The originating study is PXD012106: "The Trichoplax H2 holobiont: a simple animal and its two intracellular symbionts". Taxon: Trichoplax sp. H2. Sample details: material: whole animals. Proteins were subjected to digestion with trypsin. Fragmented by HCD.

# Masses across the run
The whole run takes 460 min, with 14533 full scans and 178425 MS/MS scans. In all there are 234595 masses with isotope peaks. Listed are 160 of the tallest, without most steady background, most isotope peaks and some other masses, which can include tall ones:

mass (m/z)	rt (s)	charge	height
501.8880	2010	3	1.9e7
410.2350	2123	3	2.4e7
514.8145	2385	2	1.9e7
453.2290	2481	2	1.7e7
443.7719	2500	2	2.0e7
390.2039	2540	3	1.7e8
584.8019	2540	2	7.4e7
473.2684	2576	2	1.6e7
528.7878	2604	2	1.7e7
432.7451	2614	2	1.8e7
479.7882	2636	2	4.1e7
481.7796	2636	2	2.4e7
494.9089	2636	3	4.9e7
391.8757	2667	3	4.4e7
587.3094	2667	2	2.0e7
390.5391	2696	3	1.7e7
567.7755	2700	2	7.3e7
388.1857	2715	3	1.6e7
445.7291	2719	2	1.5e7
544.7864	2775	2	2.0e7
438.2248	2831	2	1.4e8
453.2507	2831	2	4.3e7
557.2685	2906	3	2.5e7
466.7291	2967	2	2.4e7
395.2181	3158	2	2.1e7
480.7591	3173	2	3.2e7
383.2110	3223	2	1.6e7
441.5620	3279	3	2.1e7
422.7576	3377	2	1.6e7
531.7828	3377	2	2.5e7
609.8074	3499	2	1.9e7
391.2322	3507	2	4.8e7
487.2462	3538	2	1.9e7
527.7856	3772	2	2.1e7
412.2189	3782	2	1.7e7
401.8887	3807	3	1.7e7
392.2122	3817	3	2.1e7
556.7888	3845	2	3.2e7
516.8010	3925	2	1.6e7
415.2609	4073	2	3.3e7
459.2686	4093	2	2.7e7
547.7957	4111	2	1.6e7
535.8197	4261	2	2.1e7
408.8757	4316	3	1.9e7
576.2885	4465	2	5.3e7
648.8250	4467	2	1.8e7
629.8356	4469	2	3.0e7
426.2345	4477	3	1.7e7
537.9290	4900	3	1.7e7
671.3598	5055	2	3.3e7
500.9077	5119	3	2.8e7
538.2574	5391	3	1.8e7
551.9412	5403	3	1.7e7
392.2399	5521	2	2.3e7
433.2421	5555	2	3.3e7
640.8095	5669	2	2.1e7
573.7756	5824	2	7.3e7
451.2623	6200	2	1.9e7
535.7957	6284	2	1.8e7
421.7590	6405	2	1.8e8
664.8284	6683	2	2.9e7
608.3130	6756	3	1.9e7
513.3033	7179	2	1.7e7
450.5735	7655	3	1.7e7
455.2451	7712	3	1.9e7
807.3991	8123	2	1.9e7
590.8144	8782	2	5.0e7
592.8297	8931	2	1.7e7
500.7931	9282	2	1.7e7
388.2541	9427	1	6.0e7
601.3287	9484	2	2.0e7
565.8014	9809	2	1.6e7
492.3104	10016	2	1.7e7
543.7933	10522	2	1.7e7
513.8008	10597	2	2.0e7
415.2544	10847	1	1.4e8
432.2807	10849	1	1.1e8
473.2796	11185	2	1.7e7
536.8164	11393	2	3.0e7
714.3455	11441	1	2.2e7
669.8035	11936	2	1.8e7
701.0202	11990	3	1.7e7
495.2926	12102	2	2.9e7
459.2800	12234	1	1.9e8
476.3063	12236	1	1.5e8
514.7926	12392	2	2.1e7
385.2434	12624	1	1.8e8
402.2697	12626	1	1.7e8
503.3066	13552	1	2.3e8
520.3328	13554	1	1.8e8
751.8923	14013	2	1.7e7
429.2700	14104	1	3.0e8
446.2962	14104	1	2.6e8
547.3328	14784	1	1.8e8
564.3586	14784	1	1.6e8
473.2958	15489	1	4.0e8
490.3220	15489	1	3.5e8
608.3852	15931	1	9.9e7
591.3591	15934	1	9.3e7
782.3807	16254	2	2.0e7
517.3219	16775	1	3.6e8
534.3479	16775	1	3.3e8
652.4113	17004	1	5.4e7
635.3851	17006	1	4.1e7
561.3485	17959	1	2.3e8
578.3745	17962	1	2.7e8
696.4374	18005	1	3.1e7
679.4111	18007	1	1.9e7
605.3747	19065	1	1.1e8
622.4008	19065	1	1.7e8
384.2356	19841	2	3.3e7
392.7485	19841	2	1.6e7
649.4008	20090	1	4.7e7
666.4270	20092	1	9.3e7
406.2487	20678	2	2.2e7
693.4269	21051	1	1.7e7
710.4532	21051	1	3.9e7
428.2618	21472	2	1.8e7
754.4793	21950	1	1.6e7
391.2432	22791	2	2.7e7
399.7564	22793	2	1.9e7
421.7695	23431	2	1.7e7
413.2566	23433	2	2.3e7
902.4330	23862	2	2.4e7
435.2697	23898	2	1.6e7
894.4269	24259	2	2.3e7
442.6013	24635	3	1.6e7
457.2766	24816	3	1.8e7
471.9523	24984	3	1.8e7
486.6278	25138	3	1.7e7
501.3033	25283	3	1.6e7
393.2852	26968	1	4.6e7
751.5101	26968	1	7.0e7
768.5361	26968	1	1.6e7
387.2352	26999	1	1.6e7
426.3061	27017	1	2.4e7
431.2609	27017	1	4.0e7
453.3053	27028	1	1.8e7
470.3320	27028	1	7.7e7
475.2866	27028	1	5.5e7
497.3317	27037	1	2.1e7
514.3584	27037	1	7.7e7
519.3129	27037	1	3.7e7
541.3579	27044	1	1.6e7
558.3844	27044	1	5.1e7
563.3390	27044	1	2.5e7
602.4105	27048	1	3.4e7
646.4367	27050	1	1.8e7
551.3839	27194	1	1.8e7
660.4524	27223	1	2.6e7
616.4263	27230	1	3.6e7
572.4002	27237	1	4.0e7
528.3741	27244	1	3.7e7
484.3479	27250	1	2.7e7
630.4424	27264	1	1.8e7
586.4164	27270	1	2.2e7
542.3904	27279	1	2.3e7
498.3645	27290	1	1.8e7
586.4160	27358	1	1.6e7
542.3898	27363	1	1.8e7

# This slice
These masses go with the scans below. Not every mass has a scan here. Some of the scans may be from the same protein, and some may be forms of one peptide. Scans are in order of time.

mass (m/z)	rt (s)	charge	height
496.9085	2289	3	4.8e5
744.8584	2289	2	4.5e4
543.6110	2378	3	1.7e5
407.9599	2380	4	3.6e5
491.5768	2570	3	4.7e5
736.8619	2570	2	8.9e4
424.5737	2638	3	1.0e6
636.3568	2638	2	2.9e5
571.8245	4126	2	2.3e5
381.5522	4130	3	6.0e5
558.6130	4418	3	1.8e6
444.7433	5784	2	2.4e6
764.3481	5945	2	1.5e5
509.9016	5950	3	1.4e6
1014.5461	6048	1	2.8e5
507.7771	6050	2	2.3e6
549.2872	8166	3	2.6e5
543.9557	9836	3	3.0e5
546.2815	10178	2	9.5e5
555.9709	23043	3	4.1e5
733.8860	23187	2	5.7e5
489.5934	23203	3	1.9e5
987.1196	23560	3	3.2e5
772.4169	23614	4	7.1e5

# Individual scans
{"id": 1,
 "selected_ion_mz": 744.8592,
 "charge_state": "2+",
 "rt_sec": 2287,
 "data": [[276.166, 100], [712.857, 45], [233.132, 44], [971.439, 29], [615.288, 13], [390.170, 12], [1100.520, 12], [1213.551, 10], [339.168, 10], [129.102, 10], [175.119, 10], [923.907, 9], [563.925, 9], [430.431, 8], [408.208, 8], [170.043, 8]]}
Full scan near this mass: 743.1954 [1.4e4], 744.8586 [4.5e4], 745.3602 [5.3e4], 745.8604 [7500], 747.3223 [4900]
Rank 1: M[Oxidation]IEKENISHDTR (90%)
Explained peaks: 175.12 [y1] | 276.17 [y2] | 615.29 [y5] | 971.44 [y8] | 390.17 [b3] | 1213.55 [b10] | 233.13 [a2] | 712.86 [parent-CH4SO²⁺]

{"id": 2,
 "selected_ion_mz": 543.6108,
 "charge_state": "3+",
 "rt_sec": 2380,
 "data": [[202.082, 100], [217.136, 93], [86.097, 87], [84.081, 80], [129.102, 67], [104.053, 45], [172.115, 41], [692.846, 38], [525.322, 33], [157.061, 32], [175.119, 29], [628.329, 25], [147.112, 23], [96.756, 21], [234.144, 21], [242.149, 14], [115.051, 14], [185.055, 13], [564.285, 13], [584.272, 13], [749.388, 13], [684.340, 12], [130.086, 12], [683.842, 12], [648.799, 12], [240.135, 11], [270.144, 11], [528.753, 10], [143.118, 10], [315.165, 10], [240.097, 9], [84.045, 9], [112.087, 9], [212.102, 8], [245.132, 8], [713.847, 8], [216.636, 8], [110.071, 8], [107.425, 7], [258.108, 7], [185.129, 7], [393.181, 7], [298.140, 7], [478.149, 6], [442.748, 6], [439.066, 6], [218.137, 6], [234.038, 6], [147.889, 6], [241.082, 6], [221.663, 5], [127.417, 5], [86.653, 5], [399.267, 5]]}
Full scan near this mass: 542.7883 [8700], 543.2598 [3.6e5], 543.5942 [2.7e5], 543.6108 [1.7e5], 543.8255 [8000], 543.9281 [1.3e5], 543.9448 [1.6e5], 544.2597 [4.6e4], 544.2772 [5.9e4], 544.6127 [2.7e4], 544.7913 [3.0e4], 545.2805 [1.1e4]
Rank 1: MIEKENISHDTRR (99%)
Explained peaks: 175.12 [y1] | 216.64 [y3²⁺] | 564.29 [y9²⁺] | 628.33 [y10²⁺] | 692.85 [y11²⁺] | 749.39 [y12²⁺] | 245.13 [b2] | 683.84 [y11-H2O²⁺] | 217.14 [a2] | 315.17 [int. NIS] | 84.05 [imm(E-H2O)] | 84.08 [imm(K-NH3)] | 86.10 [imm(L/I)] | 104.05 [imm(M)] | 110.07 [imm(H)] | 112.09 [imm(R-NH3)] | 684.34 [y11-H2O²⁺ 13C]

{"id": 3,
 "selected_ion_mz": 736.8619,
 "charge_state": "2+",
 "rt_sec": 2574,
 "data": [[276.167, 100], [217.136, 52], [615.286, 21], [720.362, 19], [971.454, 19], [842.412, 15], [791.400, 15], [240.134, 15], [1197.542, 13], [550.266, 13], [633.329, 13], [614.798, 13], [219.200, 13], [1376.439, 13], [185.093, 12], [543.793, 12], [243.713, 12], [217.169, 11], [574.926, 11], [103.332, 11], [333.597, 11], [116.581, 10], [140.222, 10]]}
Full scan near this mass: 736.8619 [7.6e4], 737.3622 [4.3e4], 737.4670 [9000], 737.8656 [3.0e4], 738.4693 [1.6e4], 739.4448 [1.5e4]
Compared with scan 1, this peptide measures about 15.99 Da lighter. Recurring here: that scan's y2, y5 and y8.
Rank 1: MIEKENISHDTR (90%)
Explained peaks: 276.17 [y2] | 615.29 [y5] | 842.41 [y7] | 971.45 [y8] | 614.80 [y10²⁺] | 217.14 [a2]

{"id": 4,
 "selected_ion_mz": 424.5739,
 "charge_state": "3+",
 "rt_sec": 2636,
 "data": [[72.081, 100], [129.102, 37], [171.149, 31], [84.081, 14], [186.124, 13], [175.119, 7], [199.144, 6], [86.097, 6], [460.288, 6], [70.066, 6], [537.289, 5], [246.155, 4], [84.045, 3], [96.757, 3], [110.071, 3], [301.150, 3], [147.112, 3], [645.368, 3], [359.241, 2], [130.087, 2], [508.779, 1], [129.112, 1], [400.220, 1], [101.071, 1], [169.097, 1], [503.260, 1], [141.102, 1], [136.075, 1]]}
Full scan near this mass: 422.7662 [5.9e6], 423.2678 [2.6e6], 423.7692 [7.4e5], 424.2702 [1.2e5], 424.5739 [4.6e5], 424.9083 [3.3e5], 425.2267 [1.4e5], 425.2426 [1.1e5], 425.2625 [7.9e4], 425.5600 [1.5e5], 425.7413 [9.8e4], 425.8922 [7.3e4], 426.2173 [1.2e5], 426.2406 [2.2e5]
Rank 1: VVGKDQGQTLAR (99%)
Explained peaks: 175.12 [y1] | 246.16 [y2] | 359.24 [y3] | 460.29 [y4] | 645.37 [y6] | 508.78 [y9²⁺] | 537.29 [y10²⁺] | 199.14 [b2] | 171.15 [a2] | 186.12 [int. GK] | 301.15 [int. GKD] | 400.22 [int. VGKD] | 72.08 [imm(V)] | 84.05 [imm(Q-NH3)] | 84.08 [imm(K-NH3)] | 86.10 [imm(L/I)] | 101.07 [imm(Q)] | 129.11 [imm(R)]

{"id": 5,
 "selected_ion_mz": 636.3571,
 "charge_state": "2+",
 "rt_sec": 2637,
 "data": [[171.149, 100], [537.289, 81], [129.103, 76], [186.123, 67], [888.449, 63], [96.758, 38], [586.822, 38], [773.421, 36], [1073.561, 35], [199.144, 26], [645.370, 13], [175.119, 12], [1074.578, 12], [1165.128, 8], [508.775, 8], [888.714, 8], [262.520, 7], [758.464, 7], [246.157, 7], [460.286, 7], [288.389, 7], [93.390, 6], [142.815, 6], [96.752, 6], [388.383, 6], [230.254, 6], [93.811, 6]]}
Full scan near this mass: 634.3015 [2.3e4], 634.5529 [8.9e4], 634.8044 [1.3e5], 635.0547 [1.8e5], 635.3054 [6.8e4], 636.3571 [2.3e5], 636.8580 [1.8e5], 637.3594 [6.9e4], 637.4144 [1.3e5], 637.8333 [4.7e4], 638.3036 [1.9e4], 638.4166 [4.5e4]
The same neutral mass as scan 4, at another charge and at about the same time. The peaks in common include that scan's b2, y1, y2, y4, y6, y9²⁺ and y10²⁺.
Rank 1: VVGKDQGQTLAR (99%)
Explained peaks: 175.12 [y1] | 246.16 [y2] | 460.29 [y4] | 645.37 [y6] | 773.42 [y7] | 888.45 [y8] | 508.78 [y9²⁺] | 1073.56 [y10] | 537.29 [y10²⁺] | 586.82 [y11²⁺] | 199.14 [b2] | 171.15 [a2] | 186.12 [int. GK]

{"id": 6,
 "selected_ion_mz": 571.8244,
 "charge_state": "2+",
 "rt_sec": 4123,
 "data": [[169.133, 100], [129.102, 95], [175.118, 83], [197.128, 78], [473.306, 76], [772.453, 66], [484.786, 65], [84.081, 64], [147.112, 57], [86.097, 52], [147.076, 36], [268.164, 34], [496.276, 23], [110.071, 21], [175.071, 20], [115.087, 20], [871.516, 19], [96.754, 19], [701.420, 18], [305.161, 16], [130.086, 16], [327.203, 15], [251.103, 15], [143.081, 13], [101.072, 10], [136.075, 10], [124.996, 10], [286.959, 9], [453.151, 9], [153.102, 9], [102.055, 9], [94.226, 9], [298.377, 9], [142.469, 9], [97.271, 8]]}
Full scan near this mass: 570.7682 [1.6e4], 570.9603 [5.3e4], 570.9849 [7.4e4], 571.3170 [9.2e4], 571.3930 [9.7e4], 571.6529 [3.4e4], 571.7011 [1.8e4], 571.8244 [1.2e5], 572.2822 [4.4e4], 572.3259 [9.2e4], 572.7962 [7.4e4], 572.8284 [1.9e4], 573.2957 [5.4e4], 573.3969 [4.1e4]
Rank 1: SSPVALDPTKK (99%)
Explained peaks: 147.11 [y1] | 473.31 [y4] | 701.42 [y6] | 772.45 [y7] | 871.52 [y8] | 484.79 [y9²⁺] | 175.07 [b2] | 129.10 [y1-H2O] | 130.09 [y1-NH3] | 147.08 [a2] | 268.16 [int. PVA] | 327.20 [int. PTK] | 496.28 [int. PVALD] | 84.08 [imm(K-NH3)] | 86.10 [imm(L/I)]

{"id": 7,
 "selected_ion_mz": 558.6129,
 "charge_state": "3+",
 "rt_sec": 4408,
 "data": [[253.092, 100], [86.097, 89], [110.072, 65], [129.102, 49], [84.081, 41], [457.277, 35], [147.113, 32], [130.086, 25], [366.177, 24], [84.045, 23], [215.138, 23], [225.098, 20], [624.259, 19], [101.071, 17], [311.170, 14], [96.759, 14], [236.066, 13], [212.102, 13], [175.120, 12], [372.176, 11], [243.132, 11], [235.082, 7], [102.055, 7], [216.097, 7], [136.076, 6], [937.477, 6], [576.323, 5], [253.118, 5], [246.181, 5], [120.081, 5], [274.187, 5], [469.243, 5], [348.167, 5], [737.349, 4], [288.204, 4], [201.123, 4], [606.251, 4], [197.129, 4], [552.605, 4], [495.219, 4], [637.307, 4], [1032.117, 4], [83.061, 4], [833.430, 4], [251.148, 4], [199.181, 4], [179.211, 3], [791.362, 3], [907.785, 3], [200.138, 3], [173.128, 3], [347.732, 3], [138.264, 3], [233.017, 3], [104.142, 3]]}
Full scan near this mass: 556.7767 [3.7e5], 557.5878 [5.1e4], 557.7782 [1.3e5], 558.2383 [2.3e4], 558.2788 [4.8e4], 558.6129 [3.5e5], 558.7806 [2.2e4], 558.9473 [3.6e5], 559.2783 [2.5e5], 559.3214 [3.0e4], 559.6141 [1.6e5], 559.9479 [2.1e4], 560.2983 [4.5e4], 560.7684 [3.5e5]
Rank 1: DHLEEISQQHPNVK (99%)
Explained peaks: 147.11 [y1] | 246.18 [y2] | 457.28 [y4] | 937.48 [y8] | 469.24 [y8²⁺] | 253.09 [b2] | 366.18 [b3] | 495.22 [b4] | 624.26 [b5] | 737.35 [b6] | 129.10 [y1-H2O] | 130.09 [y1-NH3] | 833.43 [y7-NH3] | 235.08 [b2-H2O] | 348.17 [b3-H2O] | 606.25 [b5-H2O] | 225.10 [a2] | 552.61 [parent-H2O³⁺] | 173.13 [int. IS-CO] | 201.12 [int. IS] | 212.10 [int. PN] | 215.14 [int. LE-CO] | 216.10 [int. SQ] | 243.13 [int. LE] | 251.15 [int. HL] | 311.17 [int. PNV] | 372.18 [int. LEE] | 84.05 [imm(E-H2O)] | 84.08 [imm(K-NH3)] | 86.10 [imm(L/I)] | 101.07 [imm(Q)] | 102.06 [imm(E)] | 110.07 [imm(H)]

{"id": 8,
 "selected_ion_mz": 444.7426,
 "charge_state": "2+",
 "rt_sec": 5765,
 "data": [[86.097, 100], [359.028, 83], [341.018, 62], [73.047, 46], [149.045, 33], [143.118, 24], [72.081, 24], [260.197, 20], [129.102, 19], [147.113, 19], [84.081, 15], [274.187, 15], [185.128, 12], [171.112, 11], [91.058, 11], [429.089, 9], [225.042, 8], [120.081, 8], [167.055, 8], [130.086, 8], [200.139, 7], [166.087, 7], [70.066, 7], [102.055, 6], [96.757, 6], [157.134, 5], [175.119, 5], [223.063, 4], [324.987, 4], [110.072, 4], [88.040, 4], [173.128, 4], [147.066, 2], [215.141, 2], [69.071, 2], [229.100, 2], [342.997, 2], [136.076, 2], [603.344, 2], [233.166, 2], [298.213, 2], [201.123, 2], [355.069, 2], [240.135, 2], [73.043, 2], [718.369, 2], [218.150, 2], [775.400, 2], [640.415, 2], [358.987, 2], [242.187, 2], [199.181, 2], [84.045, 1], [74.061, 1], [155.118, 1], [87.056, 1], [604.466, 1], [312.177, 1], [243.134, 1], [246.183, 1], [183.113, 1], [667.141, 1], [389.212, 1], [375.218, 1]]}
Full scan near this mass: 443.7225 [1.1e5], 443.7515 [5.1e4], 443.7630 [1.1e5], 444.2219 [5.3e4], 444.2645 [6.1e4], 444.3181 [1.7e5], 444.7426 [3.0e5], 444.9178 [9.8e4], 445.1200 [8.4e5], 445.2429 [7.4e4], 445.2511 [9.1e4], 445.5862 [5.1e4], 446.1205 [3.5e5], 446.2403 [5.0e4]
Rank 1: IGDTIDVR (99%)
Explained peaks: 175.12 [y1] | 274.19 [y2] | 389.21 [y3] | 603.34 [y5] | 718.37 [y6] | 775.40 [y7] | 171.11 [b2] | 143.12 [a2] | 72.08 [imm(V)] | 74.06 [imm(T)] | 86.10 [imm(L/I)] | 88.04 [imm(D)]

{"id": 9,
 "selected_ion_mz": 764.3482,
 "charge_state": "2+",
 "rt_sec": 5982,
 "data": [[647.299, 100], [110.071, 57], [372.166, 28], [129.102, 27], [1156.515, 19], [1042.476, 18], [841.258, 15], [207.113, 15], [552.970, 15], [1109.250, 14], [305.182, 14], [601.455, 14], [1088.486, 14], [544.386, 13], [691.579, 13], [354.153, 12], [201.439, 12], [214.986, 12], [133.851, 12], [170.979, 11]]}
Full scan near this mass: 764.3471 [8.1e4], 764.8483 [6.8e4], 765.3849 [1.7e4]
Rank 1: SFHNC[Carbamidomethyl]TFLESSAK (90%)
Explained peaks: 305.18 [y3] | 1042.48 [y9] | 1156.52 [y10] | 647.30 [y11²⁺] | 372.17 [b3] | 129.10 [y1-H2O] | 354.15 [b3-H2O] | 207.11 [a2] | 110.07 [imm(H)]

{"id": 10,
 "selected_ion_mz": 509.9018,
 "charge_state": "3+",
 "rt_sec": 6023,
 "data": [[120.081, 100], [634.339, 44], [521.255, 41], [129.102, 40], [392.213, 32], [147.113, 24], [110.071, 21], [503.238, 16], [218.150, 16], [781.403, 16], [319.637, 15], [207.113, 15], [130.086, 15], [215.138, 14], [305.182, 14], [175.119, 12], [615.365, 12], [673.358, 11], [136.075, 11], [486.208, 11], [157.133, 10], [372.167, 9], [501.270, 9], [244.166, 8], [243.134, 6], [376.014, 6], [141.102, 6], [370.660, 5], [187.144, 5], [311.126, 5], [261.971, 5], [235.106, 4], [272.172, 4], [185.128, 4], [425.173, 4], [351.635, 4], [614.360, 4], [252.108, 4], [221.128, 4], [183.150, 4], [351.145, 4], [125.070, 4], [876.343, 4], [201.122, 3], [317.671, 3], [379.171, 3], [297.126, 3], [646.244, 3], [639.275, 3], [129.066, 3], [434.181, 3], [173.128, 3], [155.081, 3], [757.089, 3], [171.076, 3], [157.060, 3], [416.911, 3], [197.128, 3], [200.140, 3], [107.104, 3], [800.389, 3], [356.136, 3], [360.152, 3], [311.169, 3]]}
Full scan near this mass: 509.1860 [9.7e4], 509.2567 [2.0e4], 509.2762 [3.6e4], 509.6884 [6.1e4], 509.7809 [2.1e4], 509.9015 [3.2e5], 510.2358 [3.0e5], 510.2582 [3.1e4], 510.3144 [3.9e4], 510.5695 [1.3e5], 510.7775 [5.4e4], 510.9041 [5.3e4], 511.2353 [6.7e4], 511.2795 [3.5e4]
Rank 1: SFHNC[Carbamidomethyl]TFLESSAK (99%)
Explained peaks: 147.11 [y1] | 218.15 [y2] | 305.18 [y3] | 392.21 [y4] | 521.26 [y5] | 634.34 [y6] | 317.67 [y6²⁺] | 781.40 [y7] | 235.11 [b2] | 372.17 [b3] | 486.21 [b4] | 646.24 [b5] | 129.10 [y1-H2O] | 130.09 [y1-NH3] | 200.14 [y2-H2O] | 201.12 [y2-NH3] | 876.34 [b7-H2O] | 207.11 [a2] | 215.14 [int. LE-CO] | 243.13 [int. LE] | 252.11 [int. HN] | 110.07 [imm(H)] | 120.08 [imm(F)]

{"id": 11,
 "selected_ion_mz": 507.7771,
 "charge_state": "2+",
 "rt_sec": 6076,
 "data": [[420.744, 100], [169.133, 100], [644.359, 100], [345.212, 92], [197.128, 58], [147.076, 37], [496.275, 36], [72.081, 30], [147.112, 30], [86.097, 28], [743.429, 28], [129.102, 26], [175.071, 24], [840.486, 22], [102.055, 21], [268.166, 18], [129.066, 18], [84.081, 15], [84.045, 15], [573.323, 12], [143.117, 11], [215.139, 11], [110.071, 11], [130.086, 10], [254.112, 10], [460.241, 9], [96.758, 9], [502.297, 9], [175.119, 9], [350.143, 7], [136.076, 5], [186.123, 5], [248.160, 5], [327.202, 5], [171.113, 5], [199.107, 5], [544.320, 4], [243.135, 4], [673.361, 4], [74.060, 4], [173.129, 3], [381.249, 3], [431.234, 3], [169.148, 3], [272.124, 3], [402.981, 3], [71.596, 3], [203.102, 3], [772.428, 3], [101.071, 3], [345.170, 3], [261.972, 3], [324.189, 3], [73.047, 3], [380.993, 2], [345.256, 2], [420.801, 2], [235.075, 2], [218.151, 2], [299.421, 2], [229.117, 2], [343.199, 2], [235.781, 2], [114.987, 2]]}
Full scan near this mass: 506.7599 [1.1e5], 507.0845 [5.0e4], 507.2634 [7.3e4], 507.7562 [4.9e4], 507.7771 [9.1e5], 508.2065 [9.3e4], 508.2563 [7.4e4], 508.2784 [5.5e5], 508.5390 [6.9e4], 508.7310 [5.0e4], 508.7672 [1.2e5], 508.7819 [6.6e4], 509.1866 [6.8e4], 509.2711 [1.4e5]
Against scan 6, this peptide measures about 128.09 Da lighter. Shared peaks include scan 6's b2 and y1. Moved by the same mass, divided by the ion's charge: scan 6's y4 to 345.21 (y3 here), y6 to 573.32 (y5 here), y7 to 644.36 (y6 here), y8 to 743.43 (y7 here), y9²⁺ to 420.74 (y8²⁺ here).
Rank 1: SSPVALDPTK (99%)
Explained peaks: 147.11 [y1] | 248.16 [y2] | 345.21 [y3] | 460.24 [y4] | 573.32 [y5] | 644.36 [y6] | 743.43 [y7] | 840.49 [y8] | 420.74 [y8²⁺] | 175.07 [b2] | 272.12 [b3] | 129.10 [y1-H2O] | 130.09 [y1-NH3] | 327.20 [y3-H2O] | 254.11 [b3-H2O] | 147.08 [a2] | 143.12 [int. VA-CO] | 169.13 [int. PV-CO] | 171.11 [int. VA] | 197.13 [int. PV] | 199.11 [int. PT] | 229.12 [int. LD] | 268.17 [int. PVA] | 381.25 [int. PVAL] | 496.28 [int. PVALD] | 72.08 [imm(V)] | 74.06 [imm(T)] | 84.08 [imm(K-NH3)] | 86.10 [imm(L/I)]

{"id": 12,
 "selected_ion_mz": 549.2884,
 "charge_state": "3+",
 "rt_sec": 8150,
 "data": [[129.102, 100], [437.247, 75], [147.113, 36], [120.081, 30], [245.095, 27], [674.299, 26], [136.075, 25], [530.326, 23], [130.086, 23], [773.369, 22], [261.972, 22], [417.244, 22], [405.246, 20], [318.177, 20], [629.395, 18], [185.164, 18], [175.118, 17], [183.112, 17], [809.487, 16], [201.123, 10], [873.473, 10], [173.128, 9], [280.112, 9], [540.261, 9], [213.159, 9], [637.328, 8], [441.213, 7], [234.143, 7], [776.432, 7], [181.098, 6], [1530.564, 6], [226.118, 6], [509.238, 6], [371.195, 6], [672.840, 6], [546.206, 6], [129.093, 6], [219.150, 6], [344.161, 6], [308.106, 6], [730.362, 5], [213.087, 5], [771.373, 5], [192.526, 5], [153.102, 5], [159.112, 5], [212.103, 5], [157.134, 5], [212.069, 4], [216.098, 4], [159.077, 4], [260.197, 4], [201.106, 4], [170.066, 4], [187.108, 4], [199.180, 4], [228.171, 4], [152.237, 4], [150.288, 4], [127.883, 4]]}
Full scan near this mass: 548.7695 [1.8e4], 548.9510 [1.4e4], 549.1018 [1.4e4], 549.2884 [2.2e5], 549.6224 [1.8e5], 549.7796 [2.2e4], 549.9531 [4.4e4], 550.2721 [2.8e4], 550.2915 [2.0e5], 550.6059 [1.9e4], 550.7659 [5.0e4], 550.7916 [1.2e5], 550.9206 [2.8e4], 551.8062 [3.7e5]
Rank 1: VKDTDDVPM[Oxidation]VLVGNK (99%)
Explained peaks: 147.11 [y1] | 318.18 [y3] | 417.24 [y4] | 530.33 [y5] | 629.40 [y6] | 776.43 [y7] | 437.25 [y8²⁺] | 228.17 [b2] | 674.30 [b6] | 773.37 [b7] | 509.24 [b9²⁺] | 129.10 [y1-H2O] | 130.09 [y1-NH3] | 809.49 [y8-CH4SO] | 405.25 [y8-CH4SO²⁺] | 344.16 [int. VPM[Oxidation]]

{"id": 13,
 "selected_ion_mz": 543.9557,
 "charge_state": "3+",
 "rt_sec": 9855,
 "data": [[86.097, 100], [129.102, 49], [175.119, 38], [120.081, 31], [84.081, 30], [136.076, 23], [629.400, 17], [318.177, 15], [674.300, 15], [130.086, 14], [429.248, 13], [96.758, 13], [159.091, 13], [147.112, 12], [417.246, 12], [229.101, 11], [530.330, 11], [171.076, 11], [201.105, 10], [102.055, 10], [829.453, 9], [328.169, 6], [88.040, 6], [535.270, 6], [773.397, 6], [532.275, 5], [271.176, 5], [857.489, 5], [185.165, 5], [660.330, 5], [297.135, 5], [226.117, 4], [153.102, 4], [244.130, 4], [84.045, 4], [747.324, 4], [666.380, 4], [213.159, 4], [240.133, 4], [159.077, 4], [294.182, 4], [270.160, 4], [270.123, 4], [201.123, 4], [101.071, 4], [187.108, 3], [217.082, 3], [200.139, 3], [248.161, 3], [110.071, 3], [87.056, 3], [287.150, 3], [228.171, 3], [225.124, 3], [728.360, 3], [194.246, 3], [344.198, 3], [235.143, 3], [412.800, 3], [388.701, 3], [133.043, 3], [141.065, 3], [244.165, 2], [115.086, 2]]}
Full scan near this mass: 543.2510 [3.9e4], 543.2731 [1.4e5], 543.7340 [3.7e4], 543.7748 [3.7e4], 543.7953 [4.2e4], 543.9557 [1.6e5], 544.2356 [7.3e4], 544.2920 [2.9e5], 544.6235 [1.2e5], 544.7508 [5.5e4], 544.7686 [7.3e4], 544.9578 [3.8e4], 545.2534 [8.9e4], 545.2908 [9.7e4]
Against scan 12, the neutral mass is about 16.00 Da lighter. Recurring here: that scan's b2, b6, y1, y3, y4, y5 and y6. Shifted by that mass, divided by the ion's charge: scan 12's y8²⁺ to 429.25.
Rank 1: VKDTDDVPMVLVGNK (99%)
Explained peaks: 147.11 [y1] | 318.18 [y3] | 417.25 [y4] | 530.33 [y5] | 629.40 [y6] | 857.49 [y8] | 429.25 [y8²⁺] | 228.17 [b2] | 674.30 [b6] | 129.10 [y1-H2O] | 130.09 [y1-NH3] | 244.13 [y2-NH3] | 328.17 [int. VPM] | 344.20 [int. MVL] | 84.08 [imm(K-NH3)] | 86.10 [imm(L/I)] | 87.06 [imm(N)] | 88.04 [imm(D)]

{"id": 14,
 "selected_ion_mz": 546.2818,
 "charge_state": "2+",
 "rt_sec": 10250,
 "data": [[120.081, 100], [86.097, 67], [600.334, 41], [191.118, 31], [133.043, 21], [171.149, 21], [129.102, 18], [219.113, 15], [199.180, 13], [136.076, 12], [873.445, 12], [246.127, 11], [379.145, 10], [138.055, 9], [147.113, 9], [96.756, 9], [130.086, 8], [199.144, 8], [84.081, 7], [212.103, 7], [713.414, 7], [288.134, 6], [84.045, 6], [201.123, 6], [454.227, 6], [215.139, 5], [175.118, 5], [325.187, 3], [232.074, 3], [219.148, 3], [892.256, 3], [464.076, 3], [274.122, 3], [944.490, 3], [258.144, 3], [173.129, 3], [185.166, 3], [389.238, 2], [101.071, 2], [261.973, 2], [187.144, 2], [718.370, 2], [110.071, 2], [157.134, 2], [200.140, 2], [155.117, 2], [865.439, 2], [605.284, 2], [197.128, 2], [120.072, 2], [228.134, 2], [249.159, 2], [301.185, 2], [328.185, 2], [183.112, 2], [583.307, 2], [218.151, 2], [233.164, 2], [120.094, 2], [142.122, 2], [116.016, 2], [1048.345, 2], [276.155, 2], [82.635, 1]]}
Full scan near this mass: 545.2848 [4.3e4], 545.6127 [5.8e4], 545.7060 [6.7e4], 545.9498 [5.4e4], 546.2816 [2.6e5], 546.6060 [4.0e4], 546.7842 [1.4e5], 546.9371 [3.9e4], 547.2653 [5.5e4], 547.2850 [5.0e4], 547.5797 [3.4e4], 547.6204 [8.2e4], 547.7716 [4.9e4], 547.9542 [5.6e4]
Rank 1: FAC[Carbamidomethyl]LPNLEK (99%)
Explained peaks: 147.11 [y1] | 276.16 [y2] | 389.24 [y3] | 600.33 [y5] | 713.41 [y6] | 873.45 [y7] | 944.49 [y8] | 219.11 [b2] | 379.15 [b3] | 129.10 [y1-H2O] | 130.09 [y1-NH3] | 258.14 [y2-H2O] | 583.31 [y5-NH3] | 191.12 [a2] | 200.14 [int. NL-CO] | 212.10 [int. PN] | 228.13 [int. NL] | 232.07 [int. AC[Carbamidomethyl]] | 246.13 [int. C[Carbamidomethyl]L-CO] | 274.12 [int. C[Carbamidomethyl]L] | 325.19 [int. LPN] | 454.23 [int. PNLE] | 84.05 [imm(E-H2O)] | 84.08 [imm(K-NH3)] | 86.10 [imm(L/I)] | 120.08 [imm(F)] | 133.04 [imm(C(cam))]

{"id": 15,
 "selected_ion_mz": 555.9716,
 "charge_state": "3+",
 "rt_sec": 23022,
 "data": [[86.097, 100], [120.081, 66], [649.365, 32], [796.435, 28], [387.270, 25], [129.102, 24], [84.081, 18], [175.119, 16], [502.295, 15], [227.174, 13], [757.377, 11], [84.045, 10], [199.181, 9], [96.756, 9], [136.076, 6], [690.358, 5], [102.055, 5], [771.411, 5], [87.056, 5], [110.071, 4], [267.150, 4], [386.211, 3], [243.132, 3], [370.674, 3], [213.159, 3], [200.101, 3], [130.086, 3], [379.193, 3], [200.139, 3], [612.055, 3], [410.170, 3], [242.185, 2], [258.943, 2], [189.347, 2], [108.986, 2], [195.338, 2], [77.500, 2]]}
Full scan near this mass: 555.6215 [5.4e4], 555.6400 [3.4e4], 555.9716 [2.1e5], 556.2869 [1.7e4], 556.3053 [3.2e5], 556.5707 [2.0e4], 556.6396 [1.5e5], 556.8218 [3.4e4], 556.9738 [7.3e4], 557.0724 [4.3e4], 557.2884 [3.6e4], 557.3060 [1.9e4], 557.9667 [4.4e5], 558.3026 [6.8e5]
Rank 1: AKTNVNEIFFDLVR (99%)
Explained peaks: 175.12 [y1] | 387.27 [y3] | 502.30 [y4] | 649.37 [y5] | 796.44 [y6] | 200.14 [b2] | 757.38 [b7] | 379.19 [b7²⁺] | 213.16 [int. LV] | 243.13 [int. EI] | 410.17 [int. FFD] | 84.05 [imm(E-H2O)] | 84.08 [imm(K-NH3)] | 86.10 [imm(L/I)] | 87.06 [imm(N)] | 102.06 [imm(E)] | 120.08 [imm(F)]

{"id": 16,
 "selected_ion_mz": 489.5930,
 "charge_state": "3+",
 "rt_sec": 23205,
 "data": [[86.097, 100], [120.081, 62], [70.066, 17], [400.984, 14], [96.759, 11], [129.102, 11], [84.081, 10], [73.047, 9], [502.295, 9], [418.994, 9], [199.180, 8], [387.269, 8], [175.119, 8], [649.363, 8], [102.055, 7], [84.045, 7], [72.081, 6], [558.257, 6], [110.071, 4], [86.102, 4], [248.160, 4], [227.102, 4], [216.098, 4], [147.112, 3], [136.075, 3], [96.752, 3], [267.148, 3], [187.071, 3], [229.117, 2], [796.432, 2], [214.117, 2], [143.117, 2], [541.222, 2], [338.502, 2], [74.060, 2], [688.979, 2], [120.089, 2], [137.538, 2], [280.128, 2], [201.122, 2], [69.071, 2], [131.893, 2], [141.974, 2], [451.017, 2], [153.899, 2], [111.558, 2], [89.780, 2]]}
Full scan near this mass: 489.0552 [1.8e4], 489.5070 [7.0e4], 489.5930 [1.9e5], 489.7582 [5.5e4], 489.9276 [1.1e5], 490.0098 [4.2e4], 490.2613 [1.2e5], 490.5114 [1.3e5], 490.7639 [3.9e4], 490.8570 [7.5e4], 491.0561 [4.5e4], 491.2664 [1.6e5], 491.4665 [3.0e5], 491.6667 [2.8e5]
Compared with scan 15, this peptide measures about 199.14 Da lighter. Shared peaks include that scan's y1, y3, y4, y5 and y6.
Rank 1: TNVNEIFFDLVR (99%)
Explained peaks: 175.12 [y1] | 387.27 [y3] | 502.30 [y4] | 649.36 [y5] | 796.43 [y6] | 216.10 [b2] | 558.26 [b5] | 541.22 [b5-NH3] | 74.06 [a1] | 201.12 [int. DL-CO] | 214.12 [int. NV] | 229.12 [int. DL] | 72.08 [imm(V)] | 84.05 [imm(E-H2O)] | 86.10 [imm(L/I)] | 102.06 [imm(E)] | 120.08 [imm(F)]

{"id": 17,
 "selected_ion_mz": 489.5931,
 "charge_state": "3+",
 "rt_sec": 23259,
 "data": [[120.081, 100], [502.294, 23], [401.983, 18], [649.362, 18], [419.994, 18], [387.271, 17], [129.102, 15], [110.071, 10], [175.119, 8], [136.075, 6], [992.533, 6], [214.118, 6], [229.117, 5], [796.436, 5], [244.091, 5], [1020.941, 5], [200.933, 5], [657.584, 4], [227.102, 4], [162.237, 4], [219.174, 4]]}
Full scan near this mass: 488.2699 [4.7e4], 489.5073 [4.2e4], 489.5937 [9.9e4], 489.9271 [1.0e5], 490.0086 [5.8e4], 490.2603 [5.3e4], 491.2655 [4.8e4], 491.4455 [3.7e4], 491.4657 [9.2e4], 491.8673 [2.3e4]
The same precursor as scan 16. Recurring here: that scan's y1, y3, y4, y5 and y6.
Rank 1: TNVNEIFFDLVR (90%)
Explained peaks: 175.12 [y1] | 387.27 [y3] | 502.29 [y4] | 649.36 [y5] | 796.44 [y6] | 214.12 [int. NV] | 229.12 [int. DL] | 244.09 [int. NE] | 120.08 [imm(F)]

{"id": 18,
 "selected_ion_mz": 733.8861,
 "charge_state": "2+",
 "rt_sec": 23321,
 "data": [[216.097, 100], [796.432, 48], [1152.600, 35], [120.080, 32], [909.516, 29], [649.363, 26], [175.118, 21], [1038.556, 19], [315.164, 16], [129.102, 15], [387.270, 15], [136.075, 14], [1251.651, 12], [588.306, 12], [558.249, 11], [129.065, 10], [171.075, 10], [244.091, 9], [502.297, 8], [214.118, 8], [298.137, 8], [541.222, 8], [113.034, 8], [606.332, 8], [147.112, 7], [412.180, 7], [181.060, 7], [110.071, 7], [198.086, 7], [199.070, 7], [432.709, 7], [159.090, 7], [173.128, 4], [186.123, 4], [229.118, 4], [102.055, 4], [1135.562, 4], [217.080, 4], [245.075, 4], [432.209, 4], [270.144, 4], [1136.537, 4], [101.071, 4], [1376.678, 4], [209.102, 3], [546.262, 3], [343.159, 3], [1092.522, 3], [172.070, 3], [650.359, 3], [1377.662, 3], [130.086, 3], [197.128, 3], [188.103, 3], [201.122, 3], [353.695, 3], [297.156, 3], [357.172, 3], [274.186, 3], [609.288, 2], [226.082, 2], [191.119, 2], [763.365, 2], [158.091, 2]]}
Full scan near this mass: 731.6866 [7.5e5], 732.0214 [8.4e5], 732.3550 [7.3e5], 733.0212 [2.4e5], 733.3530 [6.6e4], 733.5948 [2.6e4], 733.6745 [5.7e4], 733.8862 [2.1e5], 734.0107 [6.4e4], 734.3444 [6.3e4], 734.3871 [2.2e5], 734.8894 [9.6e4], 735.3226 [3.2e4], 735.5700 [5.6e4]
The same neutral mass as scan 17, in a different charge state. The peaks in common include scan 17's y1, y3, y4, y5 and y6.
Rank 1: TNVNEIFFDLVR (99%)
Explained peaks: 175.12 [y1] | 274.19 [y2] | 387.27 [y3] | 502.30 [y4] | 649.36 [y5] | 796.43 [y6] | 909.52 [y7] | 1038.56 [y8] | 1152.60 [y9] | 216.10 [b2] | 315.16 [b3] | 558.25 [b5] | 158.09 [y1-NH3] | 198.09 [b2-H2O] | 199.07 [b2-NH3] | 297.16 [b3-H2O] | 298.14 [b3-NH3] | 412.18 [b4-NH3] | 541.22 [b5-NH3] | 188.10 [a2] | 186.12 [int. NV-CO] | 201.12 [int. DL-CO] | 214.12 [int. NV] | 226.08 [int. NE-H2O] | 229.12 [int. DL] | 244.09 [int. NE] | 343.16 [int. VNE] | 357.17 [int. NEI] | 102.06 [imm(E)] | 120.08 [imm(F)]

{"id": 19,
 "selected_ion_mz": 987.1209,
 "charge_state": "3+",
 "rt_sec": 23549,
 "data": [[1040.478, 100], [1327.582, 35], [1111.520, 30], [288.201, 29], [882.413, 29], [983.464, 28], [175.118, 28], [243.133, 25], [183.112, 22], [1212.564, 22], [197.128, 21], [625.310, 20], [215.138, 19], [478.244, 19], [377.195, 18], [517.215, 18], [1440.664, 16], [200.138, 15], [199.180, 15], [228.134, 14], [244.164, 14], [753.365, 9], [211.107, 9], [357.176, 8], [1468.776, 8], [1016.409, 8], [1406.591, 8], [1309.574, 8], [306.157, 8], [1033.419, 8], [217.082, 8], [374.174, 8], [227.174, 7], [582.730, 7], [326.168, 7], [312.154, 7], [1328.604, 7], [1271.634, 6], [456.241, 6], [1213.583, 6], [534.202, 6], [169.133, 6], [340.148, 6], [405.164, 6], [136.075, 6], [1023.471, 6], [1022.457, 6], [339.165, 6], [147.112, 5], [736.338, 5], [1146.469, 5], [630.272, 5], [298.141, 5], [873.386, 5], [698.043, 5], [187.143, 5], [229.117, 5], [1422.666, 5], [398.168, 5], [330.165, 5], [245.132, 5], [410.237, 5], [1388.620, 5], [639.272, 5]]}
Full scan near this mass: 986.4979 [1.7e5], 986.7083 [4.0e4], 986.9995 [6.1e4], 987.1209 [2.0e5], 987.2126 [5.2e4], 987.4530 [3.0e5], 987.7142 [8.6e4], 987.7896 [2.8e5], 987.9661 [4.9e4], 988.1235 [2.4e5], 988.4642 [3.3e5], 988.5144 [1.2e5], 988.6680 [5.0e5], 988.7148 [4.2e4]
Rank 1: QVEVDSSQC[Carbamidomethyl]MLEILDTAGTEQFTAMR (99%)
Explained peaks: 175.12 [y1] | 306.16 [y2] | 377.20 [y3] | 478.24 [y4] | 625.31 [y5] | 753.37 [y6] | 882.41 [y7] | 983.46 [y8] | 1040.48 [y9] | 1111.52 [y10] | 1212.56 [y11] | 1327.58 [y12] | 1440.66 [y13] | 228.13 [b2] | 357.18 [b3] | 456.24 [b4] | 873.39 [b8] | 1033.42 [b9] | 1406.59 [b12] | 736.34 [y6-NH3] | 1022.46 [y9-H2O] | 1023.47 [y9-NH3] | 1309.57 [y12-H2O] | 1422.67 [y13-H2O] | 211.11 [b2-NH3] | 339.17 [b3-H2O] | 340.15 [b3-NH3] | 1016.41 [b9-NH3] | 1146.47 [b10-H2O] | 200.14 [a2] | 199.18 [int. IL-CO] | 215.14 [int. LE-CO] | 217.08 [int. DT] | 227.17 [int. IL] | 229.12 [int. VE] | 243.13 [int. LE] | 245.13 [int. ML] | 312.15 [int. LDT-H2O] | 330.17 [int. LDT] | 374.17 [int. MLE] | 405.16 [int. C[Carbamidomethyl]ML] | 534.20 [int. C[Carbamidomethyl]MLE]

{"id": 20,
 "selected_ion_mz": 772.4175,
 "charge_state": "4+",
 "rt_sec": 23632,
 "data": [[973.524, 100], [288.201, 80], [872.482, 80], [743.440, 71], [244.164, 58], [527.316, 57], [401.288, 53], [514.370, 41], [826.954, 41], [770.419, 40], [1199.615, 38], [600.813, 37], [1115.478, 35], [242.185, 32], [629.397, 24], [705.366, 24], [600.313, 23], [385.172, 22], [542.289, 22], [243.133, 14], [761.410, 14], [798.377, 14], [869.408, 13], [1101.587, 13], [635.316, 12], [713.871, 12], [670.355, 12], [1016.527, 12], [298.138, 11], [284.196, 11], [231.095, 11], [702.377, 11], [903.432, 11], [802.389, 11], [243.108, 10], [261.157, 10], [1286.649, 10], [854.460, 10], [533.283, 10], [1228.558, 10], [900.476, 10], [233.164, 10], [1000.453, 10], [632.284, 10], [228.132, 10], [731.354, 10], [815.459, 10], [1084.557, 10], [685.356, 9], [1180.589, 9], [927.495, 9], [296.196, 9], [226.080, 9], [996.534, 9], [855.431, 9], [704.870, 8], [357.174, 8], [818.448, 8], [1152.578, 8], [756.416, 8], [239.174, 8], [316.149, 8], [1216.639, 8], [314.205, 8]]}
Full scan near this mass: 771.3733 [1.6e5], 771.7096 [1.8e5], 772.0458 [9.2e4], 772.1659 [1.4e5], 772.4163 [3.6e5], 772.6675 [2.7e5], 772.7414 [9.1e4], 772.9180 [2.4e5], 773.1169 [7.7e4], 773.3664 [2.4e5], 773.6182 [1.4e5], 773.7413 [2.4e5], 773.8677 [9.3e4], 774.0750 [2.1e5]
Rank 1: AVLKDPEDKTELSLLFANQTENDILLR isolated at M+1 (98%)
Explained peaks: 288.20 [y2] | 401.29 [y3] | 514.37 [y4] | 629.40 [y5] | 743.44 [y6] | 872.48 [y7] | 973.52 [y8] | 1101.59 [y9] | 1286.65 [y11] | 284.20 [b3] | 527.32 [b5] | 996.53 [b9] | 670.36 [b12²⁺] | 713.87 [b13²⁺] | 770.42 [b14²⁺] | 826.95 [b15²⁺] | 854.46 [y7-H2O] | 1084.56 [y9-NH3] | 542.29 [y9-H2O²⁺] | 635.32 [y11-NH3²⁺] | 704.87 [b13-H2O²⁺] | 705.37 [b13-NH3²⁺] | 761.41 [b14-H2O²⁺] | 818.45 [b15-NH3²⁺] | 927.50 [b17-NH3²⁺] | 231.10 [int. TE] | 233.16 [int. LF-CO] | 242.19 [int. LK] | 243.11 [int. NQ] | 243.13 [int. EL] | 261.16 [int. LF] | 296.20 [int. LSL-H2O] | 314.21 [int. LSL]

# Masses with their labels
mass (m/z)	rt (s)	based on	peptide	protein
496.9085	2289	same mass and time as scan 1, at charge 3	M[Oxidation]IEKENISHDTR	NADH-cytochrome b5 reductase (B3RLU5)
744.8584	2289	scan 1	M[Oxidation]IEKENISHDTR	NADH-cytochrome b5 reductase (B3RLU5)
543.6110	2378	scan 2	MIEKENISHDTRR	NADH-cytochrome b5 reductase (B3RLU5)
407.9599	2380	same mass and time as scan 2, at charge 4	MIEKENISHDTRR	NADH-cytochrome b5 reductase (B3RLU5)
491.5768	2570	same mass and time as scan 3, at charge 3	MIEKENISHDTR	NADH-cytochrome b5 reductase (B3RLU5)
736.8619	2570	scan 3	MIEKENISHDTR	NADH-cytochrome b5 reductase (B3RLU5)
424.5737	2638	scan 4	VVGKDQGQTLAR	small monomeric GTPase (B3RUQ0)
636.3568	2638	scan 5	VVGKDQGQTLAR	small monomeric GTPase (B3RUQ0)
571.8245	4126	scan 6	SSPVALDPTKK	NADH-cytochrome b5 reductase (B3RLU5)
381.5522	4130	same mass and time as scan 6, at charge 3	SSPVALDPTKK	NADH-cytochrome b5 reductase (B3RLU5)
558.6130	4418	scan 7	DHLEEISQQHPNVK	NADH-cytochrome b5 reductase (B3RLU5)
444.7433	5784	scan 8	IGDTIDVR	NADH-cytochrome b5 reductase (B3RLU5)
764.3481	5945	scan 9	SFHNC[Carbamidomethyl]TFLESSAK	small monomeric GTPase (B3RUQ0)
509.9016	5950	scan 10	SFHNC[Carbamidomethyl]TFLESSAK	small monomeric GTPase (B3RUQ0)
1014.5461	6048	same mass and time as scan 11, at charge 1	SSPVALDPTK	NADH-cytochrome b5 reductase (B3RLU5)
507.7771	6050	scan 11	SSPVALDPTK	NADH-cytochrome b5 reductase (B3RLU5)
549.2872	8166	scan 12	VKDTDDVPM[Oxidation]VLVGNK	small monomeric GTPase (B3RUQ0)
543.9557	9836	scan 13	VKDTDDVPMVLVGNK	small monomeric GTPase (B3RUQ0)
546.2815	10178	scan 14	FAC[Carbamidomethyl]LPNLEK	NADH-cytochrome b5 reductase (B3RLU5)
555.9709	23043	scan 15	AKTNVNEIFFDLVR	small monomeric GTPase (B3RUQ0)
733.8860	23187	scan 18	TNVNEIFFDLVR	small monomeric GTPase (B3RUQ0)
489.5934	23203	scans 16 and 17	TNVNEIFFDLVR	small monomeric GTPase (B3RUQ0)
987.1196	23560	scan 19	QVEVDSSQC[Carbamidomethyl]MLEILDTAGTEQFTAMR	small monomeric GTPase (B3RUQ0)
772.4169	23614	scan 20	AVLKDPEDKTELSLLFANQTENDILLR isolated at M+1	NADH-cytochrome b5 reductase (B3RLU5)

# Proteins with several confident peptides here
- Scans 1, 2, 3, 6, 7, 8, 11, 14 and 20: 8 peptides of NADH-cytochrome b5 reductase (TRIADDRAFT_52127, B3RLU5, Trichoplax adhaerens). These scans cover residues 105-115, 120-132, 209-216, 266-306 and 362-370 of its 381 residues.
- Scans 4, 5, 9, 10, 12, 13, 15, 16, 17, 18 and 19: 6 peptides of small monomeric GTPase (TRIADDRAFT_55369, B3RUQ0, Trichoplax adhaerens). These scans cover residues 43-68, 103-117 and 125-163 of its 186 residues.